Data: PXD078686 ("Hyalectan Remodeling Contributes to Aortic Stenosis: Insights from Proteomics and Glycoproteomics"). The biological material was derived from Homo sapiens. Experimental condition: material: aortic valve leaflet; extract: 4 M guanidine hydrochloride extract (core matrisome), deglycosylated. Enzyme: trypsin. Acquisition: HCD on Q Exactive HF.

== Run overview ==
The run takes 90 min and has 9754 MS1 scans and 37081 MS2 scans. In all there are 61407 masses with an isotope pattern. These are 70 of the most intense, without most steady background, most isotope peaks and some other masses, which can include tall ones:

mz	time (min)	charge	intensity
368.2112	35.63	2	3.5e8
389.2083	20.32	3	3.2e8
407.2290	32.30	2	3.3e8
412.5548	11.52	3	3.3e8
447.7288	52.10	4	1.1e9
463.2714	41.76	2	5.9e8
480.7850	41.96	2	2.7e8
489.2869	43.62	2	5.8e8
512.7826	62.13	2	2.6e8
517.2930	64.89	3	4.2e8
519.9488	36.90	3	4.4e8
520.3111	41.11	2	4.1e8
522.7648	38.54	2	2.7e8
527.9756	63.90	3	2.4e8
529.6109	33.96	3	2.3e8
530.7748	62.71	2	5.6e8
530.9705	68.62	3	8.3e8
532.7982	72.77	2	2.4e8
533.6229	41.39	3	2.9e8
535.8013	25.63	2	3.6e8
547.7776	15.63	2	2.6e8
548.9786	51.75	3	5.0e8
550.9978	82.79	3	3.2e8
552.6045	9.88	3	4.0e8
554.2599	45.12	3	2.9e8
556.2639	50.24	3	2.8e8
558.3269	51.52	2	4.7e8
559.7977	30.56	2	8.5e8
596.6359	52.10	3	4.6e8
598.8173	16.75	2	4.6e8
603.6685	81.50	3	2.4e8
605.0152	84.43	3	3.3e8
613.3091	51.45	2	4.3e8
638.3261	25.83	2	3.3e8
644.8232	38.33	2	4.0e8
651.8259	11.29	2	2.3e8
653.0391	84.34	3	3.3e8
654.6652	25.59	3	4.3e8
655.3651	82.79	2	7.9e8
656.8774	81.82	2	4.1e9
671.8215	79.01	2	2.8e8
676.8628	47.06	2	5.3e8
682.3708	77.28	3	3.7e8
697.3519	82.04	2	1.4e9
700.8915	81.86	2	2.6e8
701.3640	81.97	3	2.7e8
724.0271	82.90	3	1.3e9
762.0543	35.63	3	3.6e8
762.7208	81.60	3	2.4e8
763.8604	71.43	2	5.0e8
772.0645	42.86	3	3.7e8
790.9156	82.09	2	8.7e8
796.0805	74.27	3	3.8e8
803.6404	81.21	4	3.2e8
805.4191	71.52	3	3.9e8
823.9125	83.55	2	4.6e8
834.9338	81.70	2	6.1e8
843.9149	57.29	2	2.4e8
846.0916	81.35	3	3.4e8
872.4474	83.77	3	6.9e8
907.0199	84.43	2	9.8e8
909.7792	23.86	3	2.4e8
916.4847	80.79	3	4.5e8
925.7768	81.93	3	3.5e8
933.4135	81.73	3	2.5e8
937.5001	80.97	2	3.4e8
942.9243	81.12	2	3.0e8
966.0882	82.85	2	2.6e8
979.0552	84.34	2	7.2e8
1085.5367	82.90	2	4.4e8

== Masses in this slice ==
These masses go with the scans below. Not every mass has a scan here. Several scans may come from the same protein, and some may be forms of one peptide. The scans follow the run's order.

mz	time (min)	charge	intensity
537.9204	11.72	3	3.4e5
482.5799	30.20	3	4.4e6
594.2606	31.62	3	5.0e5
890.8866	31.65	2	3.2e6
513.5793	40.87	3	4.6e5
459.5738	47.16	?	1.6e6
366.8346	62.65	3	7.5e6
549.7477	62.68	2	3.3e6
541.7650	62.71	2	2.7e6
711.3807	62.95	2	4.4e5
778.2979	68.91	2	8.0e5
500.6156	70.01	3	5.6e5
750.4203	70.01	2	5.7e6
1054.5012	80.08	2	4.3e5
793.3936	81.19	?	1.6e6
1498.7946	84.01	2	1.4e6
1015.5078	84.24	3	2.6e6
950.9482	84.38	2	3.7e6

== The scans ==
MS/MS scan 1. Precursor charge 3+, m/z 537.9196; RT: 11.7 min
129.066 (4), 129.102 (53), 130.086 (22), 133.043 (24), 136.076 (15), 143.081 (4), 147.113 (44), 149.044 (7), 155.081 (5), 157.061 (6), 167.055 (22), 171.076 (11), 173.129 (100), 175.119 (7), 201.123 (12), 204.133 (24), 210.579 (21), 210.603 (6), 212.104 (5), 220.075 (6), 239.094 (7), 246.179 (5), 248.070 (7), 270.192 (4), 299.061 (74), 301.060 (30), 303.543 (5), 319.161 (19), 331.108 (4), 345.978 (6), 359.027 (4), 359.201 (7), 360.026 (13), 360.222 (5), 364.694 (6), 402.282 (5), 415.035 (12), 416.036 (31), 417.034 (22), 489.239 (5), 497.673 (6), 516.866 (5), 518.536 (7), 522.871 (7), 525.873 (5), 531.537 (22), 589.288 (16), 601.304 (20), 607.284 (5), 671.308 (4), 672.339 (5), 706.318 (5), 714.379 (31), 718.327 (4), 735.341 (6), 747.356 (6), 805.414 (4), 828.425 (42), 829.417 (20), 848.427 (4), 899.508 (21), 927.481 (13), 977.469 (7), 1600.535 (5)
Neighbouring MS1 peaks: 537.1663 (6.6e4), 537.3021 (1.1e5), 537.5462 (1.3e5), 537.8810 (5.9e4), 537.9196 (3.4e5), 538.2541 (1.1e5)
Best match: SIC(cam)STTNIQC(cam)KN(deam)GK
Certainty: 99%
Competing matches: none in contention
From: Ribonuclease 4 (RNASE4, P34096)
Identified fragments: 147.113 y1, 204.133 y2, 319.161 y3, 607.284 y5, 735.341 y6, 848.427 y7, 706.318 y12^2, 201.123 b2, 129.102 y1-H2O, 130.086 y1-NH3, 173.129 a2, 133.043 imm(C(cam))

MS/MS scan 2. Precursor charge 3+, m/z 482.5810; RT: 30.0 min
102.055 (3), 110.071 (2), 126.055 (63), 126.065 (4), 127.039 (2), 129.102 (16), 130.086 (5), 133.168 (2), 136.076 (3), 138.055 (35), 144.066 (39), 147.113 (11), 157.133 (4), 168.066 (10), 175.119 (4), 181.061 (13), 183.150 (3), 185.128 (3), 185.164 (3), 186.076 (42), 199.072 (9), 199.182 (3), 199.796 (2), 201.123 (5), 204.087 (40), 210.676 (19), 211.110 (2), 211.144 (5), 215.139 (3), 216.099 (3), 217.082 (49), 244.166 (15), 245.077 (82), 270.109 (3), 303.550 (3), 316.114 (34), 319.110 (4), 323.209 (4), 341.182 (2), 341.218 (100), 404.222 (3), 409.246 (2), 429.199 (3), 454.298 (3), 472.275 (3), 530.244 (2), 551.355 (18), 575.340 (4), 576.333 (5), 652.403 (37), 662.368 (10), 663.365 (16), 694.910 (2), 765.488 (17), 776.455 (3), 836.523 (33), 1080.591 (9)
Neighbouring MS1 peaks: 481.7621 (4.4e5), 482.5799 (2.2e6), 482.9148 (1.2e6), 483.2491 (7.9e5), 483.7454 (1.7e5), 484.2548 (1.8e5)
Best match: DEAIT(O-HexNAc1Hex1)PLPPK
Certainty: 90%
Competing matches: none in contention
From: Mimecan (OGN, P20774)
Identified fragments: 147.113 y1, 244.166 y2, 341.218 y3, 454.298 y4, 551.355 y5, 652.403 y6, 765.488 y7, 836.523 y8, 245.077 b2, 316.114 b3, 429.199 b4, 530.244 b5, 129.102 y1-H2O, 130.086 y1-NH3, 323.209 y3-H2O, 217.082 a2, 138.055 ox HexNAc fragment, 144.066 ox HexNAc fragment, 168.066 ox HexNAc-2H2O, 186.076 ox HexNAc-H2O, 204.087 ox HexNAc, 1080.591 Y0, 157.133 int(AI-CO), 183.150 int(PL-CO), 185.128 int(AI), 211.144 int(PL), 215.139 int(IT), 409.246 int(TPLP), 102.055 imm(E)

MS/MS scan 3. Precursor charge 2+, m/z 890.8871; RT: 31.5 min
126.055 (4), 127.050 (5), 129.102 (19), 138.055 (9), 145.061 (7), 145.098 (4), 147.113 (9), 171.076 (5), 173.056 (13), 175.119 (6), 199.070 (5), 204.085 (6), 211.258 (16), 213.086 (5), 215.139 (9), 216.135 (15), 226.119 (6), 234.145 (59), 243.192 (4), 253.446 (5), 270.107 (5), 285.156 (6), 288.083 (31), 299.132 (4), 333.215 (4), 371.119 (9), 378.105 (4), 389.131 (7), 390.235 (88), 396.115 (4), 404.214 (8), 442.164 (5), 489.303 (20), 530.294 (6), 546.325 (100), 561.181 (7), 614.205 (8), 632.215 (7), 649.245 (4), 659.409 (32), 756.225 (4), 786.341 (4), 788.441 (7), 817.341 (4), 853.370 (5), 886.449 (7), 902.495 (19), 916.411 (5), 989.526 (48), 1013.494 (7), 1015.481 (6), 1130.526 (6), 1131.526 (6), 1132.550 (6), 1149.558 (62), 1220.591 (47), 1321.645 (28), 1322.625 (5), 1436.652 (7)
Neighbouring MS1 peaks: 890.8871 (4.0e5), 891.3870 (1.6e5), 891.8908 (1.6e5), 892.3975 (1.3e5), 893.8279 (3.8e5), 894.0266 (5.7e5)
Best match: GDN(deam)GDTAC(cam)SNEIGVGVSK
Certainty: 99%
Competing matches: none in contention
From: Fibrillin-1 (FBN1, P35555)
Identified fragments: 147.113 y1, 234.145 y2, 333.215 y3, 390.235 y4, 489.303 y5, 546.325 y6, 659.409 y7, 902.495 y9, 989.526 y10, 1149.558 y11, 1220.591 y12, 1321.645 y13, 173.056 b2, 288.083 b3, 561.181 b6, 632.215 b7, 129.102 y1-H2O, 216.135 y2-H2O, 853.370 y17-H2O^2, 614.205 b7-H2O, 145.061 a2, 389.131 int(N(deam)GDT)

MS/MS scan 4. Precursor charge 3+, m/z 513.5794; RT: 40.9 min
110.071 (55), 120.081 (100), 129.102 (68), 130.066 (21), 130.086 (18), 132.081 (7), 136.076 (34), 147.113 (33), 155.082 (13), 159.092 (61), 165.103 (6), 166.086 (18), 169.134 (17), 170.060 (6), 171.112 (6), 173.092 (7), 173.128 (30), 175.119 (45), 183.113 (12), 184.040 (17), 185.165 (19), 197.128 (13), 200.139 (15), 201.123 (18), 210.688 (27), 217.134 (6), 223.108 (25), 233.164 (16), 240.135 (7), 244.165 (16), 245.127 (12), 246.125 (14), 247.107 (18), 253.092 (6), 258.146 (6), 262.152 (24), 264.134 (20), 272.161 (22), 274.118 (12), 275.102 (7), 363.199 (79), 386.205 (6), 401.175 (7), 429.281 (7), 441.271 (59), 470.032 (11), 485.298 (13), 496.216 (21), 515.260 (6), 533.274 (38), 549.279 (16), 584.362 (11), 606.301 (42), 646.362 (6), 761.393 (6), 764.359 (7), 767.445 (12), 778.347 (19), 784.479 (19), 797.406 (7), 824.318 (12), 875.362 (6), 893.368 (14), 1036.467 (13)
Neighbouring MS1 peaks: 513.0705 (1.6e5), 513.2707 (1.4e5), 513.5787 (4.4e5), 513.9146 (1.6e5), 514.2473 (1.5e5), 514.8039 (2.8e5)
Best match: KEQFLDGDGWTSR
Certainty: 99%
Competing matches: none in contention
From: Calreticulin (CALR, P27797)
Identified fragments: 175.119 y1, 262.152 y2, 363.199 y3, 549.279 y4, 606.301 y5, 778.347 y7, 893.368 y8, 258.146 b2, 386.205 b3, 533.274 b4, 646.362 b5, 761.393 b6, 245.127 y2-NH3, 875.362 y8-H2O, 240.135 b2-H2O, 515.260 b4-H2O, 120.081 imm(F), 159.092 imm(W)

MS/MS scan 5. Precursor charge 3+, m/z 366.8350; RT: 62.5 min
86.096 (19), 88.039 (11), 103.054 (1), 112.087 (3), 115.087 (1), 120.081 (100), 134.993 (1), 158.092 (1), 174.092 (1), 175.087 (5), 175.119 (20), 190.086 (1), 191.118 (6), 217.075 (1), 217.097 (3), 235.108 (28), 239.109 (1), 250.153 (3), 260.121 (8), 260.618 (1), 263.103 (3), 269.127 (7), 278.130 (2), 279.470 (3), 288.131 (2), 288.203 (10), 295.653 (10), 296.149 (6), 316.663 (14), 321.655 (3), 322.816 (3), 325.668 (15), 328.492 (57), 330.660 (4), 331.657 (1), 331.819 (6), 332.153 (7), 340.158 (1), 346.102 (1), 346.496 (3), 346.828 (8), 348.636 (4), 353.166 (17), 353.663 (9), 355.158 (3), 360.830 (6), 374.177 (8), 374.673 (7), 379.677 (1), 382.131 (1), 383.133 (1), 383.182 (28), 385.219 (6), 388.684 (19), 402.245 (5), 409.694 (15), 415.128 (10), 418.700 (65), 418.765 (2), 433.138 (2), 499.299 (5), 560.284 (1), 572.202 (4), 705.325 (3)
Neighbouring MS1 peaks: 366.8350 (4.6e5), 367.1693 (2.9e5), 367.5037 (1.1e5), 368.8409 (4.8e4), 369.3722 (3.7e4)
Best match: DFADIPNLR with a calcium ion in place of two protons (+37.947 Da); the site is not settled
Certainty: 90%
Competing matches: none in contention
From: Mimecan (OGN, P20774)
Identified fragments: 175.119 y1, 288.203 y2, 402.245 y3, 499.299 y4, 250.153 y4^2, 383.182 y6^2, 418.700 y7^2, 279.470 y7^3, 328.492 y8^3, 263.103 b2, 158.092 y1-NH3, 385.219 y3-NH3, 374.177 y6-H2O^2, 374.673 y6-NH3^2, 409.694 y7-H2O^2, 88.039 a1, 235.108 a2, 360.830 parent-H2O^3, 86.096 imm(L/I), 112.087 imm(R-NH3), 120.081 imm(F)

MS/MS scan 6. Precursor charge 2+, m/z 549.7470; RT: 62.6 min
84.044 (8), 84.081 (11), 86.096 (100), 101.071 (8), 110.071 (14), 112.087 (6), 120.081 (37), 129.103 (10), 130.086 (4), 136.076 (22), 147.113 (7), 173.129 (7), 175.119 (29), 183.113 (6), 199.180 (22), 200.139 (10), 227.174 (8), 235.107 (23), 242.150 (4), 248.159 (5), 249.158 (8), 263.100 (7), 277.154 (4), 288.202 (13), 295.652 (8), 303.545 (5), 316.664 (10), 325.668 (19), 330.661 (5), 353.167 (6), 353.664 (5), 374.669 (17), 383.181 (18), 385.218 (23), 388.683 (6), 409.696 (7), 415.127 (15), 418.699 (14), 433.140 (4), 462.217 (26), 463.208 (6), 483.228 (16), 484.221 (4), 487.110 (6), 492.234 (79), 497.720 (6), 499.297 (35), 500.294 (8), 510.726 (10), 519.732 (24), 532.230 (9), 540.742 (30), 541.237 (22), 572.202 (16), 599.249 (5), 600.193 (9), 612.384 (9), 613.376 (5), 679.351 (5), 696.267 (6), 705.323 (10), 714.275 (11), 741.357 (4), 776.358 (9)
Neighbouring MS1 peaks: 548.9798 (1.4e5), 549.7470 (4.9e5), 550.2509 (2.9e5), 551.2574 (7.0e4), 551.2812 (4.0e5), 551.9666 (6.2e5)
Same neutral mass as scan 5, at another charge and at about the same time. The peaks in common include scan 5's b2, y1, y2, y4, y6^2 and y7^2.
Best match: DFADIPNLR with a calcium ion in place of two protons (+37.947 Da) (unlocalised)
Certainty: 90%
Competing matches: none in contention
From: Mimecan (OGN, P20774)
Identified fragments: 175.119 y1, 288.202 y2, 499.297 y4, 612.384 y5, 383.181 y6^2, 418.699 y7^2, 492.234 y8^2, 263.100 b2, 487.110 b4, 600.193 b5, 385.218 y3-NH3, 374.669 y6-NH3^2, 409.696 y7-H2O^2, 483.228 y8-H2O^2, 235.107 a2, 572.202 a5, 540.742 parent-H2O^2, 541.237 parent-NH3^2, 86.096 imm(L/I), 112.087 imm(R-NH3), 120.081 imm(F)

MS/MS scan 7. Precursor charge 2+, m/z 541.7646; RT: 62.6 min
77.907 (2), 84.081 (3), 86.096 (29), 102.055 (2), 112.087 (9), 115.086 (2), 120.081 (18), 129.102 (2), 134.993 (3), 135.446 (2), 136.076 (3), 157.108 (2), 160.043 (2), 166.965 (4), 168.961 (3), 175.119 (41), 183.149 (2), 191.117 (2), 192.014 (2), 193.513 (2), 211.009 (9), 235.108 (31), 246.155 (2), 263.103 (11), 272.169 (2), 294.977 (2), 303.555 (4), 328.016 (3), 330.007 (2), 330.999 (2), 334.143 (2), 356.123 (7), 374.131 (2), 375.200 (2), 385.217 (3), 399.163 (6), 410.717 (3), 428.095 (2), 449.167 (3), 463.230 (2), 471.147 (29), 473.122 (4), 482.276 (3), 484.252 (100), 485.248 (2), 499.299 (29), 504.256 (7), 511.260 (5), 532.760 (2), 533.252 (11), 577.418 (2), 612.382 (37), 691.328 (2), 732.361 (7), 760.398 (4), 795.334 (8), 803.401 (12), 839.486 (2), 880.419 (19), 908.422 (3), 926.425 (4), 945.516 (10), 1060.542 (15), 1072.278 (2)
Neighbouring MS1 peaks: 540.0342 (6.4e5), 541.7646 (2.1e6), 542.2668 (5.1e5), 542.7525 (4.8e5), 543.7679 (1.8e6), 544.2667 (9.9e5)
Against scan 6, the neutral mass is about 15.96 Da lighter. Recurring here: that scan's b2, y1, y4 and y5. Moved by the same mass, divided by the ion's charge: scan 6's b4 to 471.147, y6^2 to 375.200, y7^2 to 410.717, y8^2 to 484.252.
Best match: DFADIPNLR, carrying a sodium ion in place of a proton (+21.982 Da) at an undetermined site
Certainty: 90%
Competing matches: none in contention
From: Mimecan (OGN, P20774)
Identified fragments: 175.119 y1, 499.299 y4, 612.382 y5, 375.200 y6^2, 410.717 y7^2, 484.252 y8^2, 263.103 b2, 334.143 b3, 471.147 b4, 795.334 b7, 908.422 b8, 157.108 y1-H2O, 385.217 y3-NH3, 482.276 y4-NH3, 732.361 y6-NH3, 803.401 y7-NH3, 235.108 a2, 880.419 a8, 532.760 parent-H2O^2, 533.252 parent-NH3^2, 356.123 int(FAD(na)), 86.096 imm(L/I), 112.087 imm(R-NH3), 120.081 imm(F)

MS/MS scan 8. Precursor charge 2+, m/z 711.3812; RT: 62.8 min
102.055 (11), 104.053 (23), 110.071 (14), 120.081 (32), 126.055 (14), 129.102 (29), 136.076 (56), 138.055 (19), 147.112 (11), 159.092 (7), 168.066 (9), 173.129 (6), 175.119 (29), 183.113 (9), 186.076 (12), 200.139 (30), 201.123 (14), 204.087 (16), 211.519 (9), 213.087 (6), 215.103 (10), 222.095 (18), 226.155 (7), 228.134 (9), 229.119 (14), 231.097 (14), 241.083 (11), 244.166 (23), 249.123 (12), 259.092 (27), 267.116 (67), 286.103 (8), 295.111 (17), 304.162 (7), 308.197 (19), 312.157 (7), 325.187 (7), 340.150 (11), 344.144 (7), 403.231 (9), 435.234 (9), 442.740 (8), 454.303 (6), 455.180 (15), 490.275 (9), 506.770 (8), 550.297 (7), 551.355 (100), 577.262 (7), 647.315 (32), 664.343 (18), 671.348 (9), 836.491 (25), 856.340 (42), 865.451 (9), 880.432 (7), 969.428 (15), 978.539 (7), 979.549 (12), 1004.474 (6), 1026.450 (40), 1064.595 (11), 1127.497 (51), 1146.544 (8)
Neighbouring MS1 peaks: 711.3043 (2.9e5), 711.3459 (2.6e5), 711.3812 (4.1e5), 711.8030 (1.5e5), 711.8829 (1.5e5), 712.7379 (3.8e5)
Best match: EEVDIDAVPPLPK
Certainty: 99%
Competing matches: none in contention
From: Mimecan (OGN, P20774)
Identified fragments: 147.112 y1, 244.166 y2, 454.303 y4, 551.355 y5, 836.491 y8, 1064.595 y10, 259.092 b2, 129.102 y1-H2O, 226.155 y2-H2O, 241.083 b2-H2O, 340.150 b3-H2O, 455.180 b4-H2O, 102.055 a1, 231.097 a2, 308.197 int(PPL), 344.144 int(EVD)

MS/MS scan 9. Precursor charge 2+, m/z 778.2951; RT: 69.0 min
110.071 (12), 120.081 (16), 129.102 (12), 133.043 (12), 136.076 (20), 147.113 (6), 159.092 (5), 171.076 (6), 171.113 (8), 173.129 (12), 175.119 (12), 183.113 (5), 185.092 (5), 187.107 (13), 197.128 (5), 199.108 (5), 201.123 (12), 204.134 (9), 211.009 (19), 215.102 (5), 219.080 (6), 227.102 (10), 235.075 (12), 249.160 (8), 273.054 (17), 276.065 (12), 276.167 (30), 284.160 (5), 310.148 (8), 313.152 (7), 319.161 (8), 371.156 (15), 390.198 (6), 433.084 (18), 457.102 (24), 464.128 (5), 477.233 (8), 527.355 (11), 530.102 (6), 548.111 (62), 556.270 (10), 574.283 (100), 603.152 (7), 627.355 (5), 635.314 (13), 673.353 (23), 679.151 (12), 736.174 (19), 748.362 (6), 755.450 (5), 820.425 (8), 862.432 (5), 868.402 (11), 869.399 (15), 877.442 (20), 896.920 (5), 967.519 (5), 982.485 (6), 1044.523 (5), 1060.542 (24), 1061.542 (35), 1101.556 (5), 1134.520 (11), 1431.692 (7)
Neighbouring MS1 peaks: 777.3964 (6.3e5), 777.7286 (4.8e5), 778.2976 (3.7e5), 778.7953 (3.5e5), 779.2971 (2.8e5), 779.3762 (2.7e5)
Best match: C(pyrocam)EC(cam)DMGFVPSADGK
Certainty: 75%
Competing matches: none of these - 25%
From: Fibrillin-1 (FBN1, P35555), if the peptide is right
Identified fragments: 147.113 y1, 204.134 y2, 319.161 y3, 390.198 y4, 477.233 y5, 574.283 y6, 673.353 y7, 820.425 y8, 877.442 y9, 273.054 b2, 433.084 b3, 548.111 b4, 679.151 b5, 736.174 b6, 129.102 y1-H2O, 187.107 y2-NH3, 556.270 y6-H2O, 530.102 b4-H2O, 185.092 int(PS), 197.128 int(VP), 276.065 int(C(cam)D), 284.160 int(VPS), 371.156 int(PSAD), 464.128 int(C(cam)DMG), 120.081 imm(F), 133.043 imm(C(cam))

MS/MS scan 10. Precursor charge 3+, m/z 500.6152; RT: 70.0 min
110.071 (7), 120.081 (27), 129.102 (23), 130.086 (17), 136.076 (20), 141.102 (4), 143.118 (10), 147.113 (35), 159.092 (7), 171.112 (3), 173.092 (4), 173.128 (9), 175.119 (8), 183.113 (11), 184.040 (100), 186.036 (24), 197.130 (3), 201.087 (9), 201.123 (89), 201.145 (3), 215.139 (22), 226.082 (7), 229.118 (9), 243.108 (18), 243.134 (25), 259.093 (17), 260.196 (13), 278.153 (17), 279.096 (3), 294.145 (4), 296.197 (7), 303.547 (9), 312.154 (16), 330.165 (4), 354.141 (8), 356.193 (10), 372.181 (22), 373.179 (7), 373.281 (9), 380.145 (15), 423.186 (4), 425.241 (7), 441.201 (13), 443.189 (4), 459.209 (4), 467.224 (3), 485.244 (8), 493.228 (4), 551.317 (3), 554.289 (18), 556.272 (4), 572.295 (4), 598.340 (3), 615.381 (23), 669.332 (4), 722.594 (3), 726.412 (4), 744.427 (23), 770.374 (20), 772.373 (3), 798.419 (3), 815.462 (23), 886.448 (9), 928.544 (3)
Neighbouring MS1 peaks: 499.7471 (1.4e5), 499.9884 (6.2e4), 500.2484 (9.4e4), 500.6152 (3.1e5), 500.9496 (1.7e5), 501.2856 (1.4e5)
Best match: LEELSLAENQLLK
Certainty: 98%
Competing matches: none in contention
From: Mimecan (OGN, P20774)
Identified fragments: 147.113 y1, 260.196 y2, 373.281 y3, 615.381 y5, 744.427 y6, 815.462 y7, 928.544 y8, 243.134 b2, 372.181 b3, 572.295 b5, 129.102 y1-H2O, 130.086 y1-NH3, 726.412 y6-H2O, 554.289 b5-H2O, 215.139 a2, 312.154 int(ELS-H2O), 330.165 int(ELS), 356.193 int(NQL), 443.189 int(AENQ), 459.209 int(EELS)

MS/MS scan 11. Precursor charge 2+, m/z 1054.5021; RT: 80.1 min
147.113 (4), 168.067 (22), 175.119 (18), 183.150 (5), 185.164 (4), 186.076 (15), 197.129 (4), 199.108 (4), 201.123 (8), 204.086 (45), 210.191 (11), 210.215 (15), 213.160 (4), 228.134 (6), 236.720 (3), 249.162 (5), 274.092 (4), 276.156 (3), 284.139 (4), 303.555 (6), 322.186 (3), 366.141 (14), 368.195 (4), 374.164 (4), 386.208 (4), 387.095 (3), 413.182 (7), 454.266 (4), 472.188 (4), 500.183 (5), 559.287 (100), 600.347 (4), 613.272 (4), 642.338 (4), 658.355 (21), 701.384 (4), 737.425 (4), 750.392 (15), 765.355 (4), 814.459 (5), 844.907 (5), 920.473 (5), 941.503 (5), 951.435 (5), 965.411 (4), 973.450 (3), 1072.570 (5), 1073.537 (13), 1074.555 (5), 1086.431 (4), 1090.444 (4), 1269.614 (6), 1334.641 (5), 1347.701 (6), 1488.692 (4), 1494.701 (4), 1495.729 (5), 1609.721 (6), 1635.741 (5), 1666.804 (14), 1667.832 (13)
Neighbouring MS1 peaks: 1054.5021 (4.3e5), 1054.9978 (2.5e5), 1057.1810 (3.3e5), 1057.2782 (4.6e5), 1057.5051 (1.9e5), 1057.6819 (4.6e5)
Best match: LGQSLDC(cam)N(deam)AEVYVVPWEK
Certainty: 90%
Competing matches: none in contention
From: Kininogen-1 (KNG1, P01042)
Identified fragments: 147.113 y1, 276.156 y2, 559.287 y4, 658.355 y5, 920.473 y7, 1334.641 y11, 1494.701 y12, 1609.721 y13, 386.208 b4, 368.195 b4-H2O, 413.182 int(PWE)

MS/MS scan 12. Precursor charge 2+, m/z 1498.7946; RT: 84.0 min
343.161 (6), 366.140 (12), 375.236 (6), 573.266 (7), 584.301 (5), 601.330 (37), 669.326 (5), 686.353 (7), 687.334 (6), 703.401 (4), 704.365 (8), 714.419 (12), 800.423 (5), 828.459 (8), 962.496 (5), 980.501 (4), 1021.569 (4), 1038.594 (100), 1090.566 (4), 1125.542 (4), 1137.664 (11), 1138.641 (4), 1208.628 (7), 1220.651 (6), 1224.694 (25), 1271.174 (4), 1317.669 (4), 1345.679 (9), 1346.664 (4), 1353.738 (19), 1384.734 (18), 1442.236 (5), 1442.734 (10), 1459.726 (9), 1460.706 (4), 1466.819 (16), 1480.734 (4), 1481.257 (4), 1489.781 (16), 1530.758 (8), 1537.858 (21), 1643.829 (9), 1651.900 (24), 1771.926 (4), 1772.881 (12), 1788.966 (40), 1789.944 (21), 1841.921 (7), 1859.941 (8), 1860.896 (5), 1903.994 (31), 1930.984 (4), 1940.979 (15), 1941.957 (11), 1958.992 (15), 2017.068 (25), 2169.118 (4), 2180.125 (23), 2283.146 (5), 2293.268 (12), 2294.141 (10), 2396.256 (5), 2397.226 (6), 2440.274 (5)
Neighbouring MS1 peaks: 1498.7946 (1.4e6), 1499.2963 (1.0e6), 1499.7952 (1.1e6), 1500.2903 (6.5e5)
Best match: LN(deam)NLTFLYLDHNALESVPLNLPESLR
Certainty: 95%
Competing matches: none in contention
From: Mimecan (OGN, P20774)
Identified fragments: 375.236 y3, 601.330 y5, 714.419 y6, 828.459 y7, 1038.594 y9, 1137.664 y10, 1224.694 y11, 1353.738 y12, 1466.819 y13, 1537.858 y14, 1651.900 y15, 1788.966 y16, 1903.994 y17, 2017.068 y18, 2180.125 y19, 1090.566 y19^2, 2440.274 y21, 1220.651 y21^2, 1271.174 y22^2, 1384.734 y24^2, 1442.236 y25^2, 343.161 b3, 704.365 b6, 980.501 b8, 1208.628 b10, 1345.679 b11, 1459.726 b12, 1530.758 b13, 1643.829 b14, 1772.881 b15, 1859.941 b16, 1958.992 b17, 2169.118 b19, 2283.146 b20, 2396.256 b21, 584.301 y5-NH3, 1021.569 y9-NH3, 1771.926 y16-NH3, 686.353 b6-H2O, 687.334 b6-NH3, 800.423 b7-NH3, 962.496 b8-H2O, 1841.921 b16-H2O, 1940.979 b17-H2O, 1941.957 b17-NH3, 1346.664 b24-NH3^2, 1930.984 a17, 1489.781 parent-H2O^2, 1442.734 y25^2 M+1

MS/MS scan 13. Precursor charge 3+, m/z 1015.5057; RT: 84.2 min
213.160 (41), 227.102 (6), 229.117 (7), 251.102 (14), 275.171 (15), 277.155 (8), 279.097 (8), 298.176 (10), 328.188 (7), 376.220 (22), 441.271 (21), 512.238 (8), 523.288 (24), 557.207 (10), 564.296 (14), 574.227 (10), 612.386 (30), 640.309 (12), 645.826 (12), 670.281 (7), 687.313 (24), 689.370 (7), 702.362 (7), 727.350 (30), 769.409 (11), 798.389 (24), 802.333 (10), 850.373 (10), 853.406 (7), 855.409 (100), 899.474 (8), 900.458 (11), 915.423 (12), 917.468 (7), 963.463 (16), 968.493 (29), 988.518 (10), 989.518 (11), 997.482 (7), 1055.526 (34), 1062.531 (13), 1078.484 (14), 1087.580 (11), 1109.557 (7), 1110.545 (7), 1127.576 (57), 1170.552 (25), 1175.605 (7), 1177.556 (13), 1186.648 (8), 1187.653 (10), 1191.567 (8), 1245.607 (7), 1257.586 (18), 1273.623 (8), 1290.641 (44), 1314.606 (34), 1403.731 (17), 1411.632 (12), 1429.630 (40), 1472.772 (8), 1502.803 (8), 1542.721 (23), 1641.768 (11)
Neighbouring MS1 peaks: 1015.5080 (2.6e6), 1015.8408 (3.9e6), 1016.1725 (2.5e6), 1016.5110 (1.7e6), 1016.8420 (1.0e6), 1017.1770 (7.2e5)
Best match: IVLDPSGSMNIYLVLDGSDSIGASN(deam)FTGAK isolated at M+2
Certainty: 90%
Competing matches: none in contention
From: Complement factor B (CFB, P00751)
Identified fragments: 275.171 y3, 376.220 y4, 523.288 y5, 853.406 y9, 213.160 b2, 441.271 b4, 769.409 b8, 900.458 b9, 1127.576 b11, 1290.641 b12, 1403.731 b13, 1502.803 b14, 1109.557 b11-H2O, 1110.545 b11-NH3, 1273.623 b12-NH3, 328.188 int(VLD), 574.227 int(PSGSMN)

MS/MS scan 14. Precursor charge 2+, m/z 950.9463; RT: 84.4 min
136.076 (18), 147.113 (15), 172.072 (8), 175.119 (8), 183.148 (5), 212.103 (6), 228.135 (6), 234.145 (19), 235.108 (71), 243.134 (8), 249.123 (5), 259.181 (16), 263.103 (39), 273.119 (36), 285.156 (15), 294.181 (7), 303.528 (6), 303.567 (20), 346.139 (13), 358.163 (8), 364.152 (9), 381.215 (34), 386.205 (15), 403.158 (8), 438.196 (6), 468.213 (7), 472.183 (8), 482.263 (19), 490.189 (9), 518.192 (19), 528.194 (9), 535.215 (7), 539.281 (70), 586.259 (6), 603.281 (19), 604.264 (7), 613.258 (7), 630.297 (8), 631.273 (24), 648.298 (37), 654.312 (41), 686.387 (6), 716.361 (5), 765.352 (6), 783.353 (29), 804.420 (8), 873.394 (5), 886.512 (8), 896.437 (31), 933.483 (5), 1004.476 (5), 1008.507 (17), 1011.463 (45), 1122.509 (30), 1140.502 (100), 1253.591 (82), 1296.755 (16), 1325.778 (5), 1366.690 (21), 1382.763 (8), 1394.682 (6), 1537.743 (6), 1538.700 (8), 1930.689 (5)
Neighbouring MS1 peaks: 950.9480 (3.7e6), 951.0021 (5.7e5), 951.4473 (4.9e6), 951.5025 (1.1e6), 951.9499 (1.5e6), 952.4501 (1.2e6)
Best match: DFTGNLIEDIEDGTFSK
Certainty: 99%
Competing matches: none in contention
From: Mimecan (OGN, P20774)
Identified fragments: 147.113 y1, 234.145 y2, 381.215 y3, 482.263 y4, 539.281 y5, 654.312 y6, 783.353 y7, 896.437 y8, 1011.463 y9, 1140.502 y10, 1253.591 y11, 1366.690 y12, 1537.743 y14, 263.103 b2, 364.152 b3, 535.215 b5, 648.298 b6, 765.352 y7-H2O, 1122.509 y10-H2O, 346.139 b3-H2O, 403.158 b4-H2O, 518.192 b5-NH3, 630.297 b6-H2O, 631.273 b6-NH3, 873.394 b8-NH3, 235.108 a2, 172.072 int(GN), 228.135 int(NL), 243.134 int(IE), 249.123 int(FT), 273.119 int(TGN), 285.156 int(GNL), 358.163 int(IED), 386.205 int(TGNL)

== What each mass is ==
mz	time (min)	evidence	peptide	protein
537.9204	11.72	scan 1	SIC(cam)STTNIQC(cam)KN(deam)GK	RNASE4
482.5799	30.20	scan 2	DEAIT(O-HexNAc1Hex1)PLPPK	OGN
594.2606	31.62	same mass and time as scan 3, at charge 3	GDN(deam)GDTAC(cam)SNEIGVGVSK	FBN1
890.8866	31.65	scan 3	GDN(deam)GDTAC(cam)SNEIGVGVSK	FBN1
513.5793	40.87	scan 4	KEQFLDGDGWTSR	CALR
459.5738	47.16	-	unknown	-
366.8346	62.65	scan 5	DFADIPNLR, carrying a calcium ion in place of two protons (+37.947 Da) at an undetermined site	OGN
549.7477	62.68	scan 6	DFADIPNLR + a calcium ion in place of two protons (+37.947 Da) (site open)	OGN
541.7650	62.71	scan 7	DFADIPNLR + a sodium ion in place of a proton (+21.982 Da) (site open)	OGN
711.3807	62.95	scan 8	EEVDIDAVPPLPK	OGN
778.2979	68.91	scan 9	C(pyrocam)EC(cam)DMGFVPSADGK (uncertain)	FBN1, if the peptide is right
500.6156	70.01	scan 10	LEELSLAENQLLK	OGN
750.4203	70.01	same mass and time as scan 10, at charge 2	LEELSLAENQLLK	OGN
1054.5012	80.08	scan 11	LGQSLDC(cam)N(deam)AEVYVVPWEK	KNG1
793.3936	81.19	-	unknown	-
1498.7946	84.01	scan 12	LN(deam)NLTFLYLDHNALESVPLNLPESLR	OGN
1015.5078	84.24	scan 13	IVLDPSGSMNIYLVLDGSDSIGASN(deam)FTGAK isolated at M+2	CFB
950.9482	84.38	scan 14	DFTGNLIEDIEDGTFSK	OGN

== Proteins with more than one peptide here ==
- Scans 2, 5, 6, 7, 8, 10, 12 and 14: 6 peptides of Mimecan (OGN, P20774). These scans cover residues 76-85, 107-119, 138-146, 149-165, 169-181 and 212-237 of its 298 residues.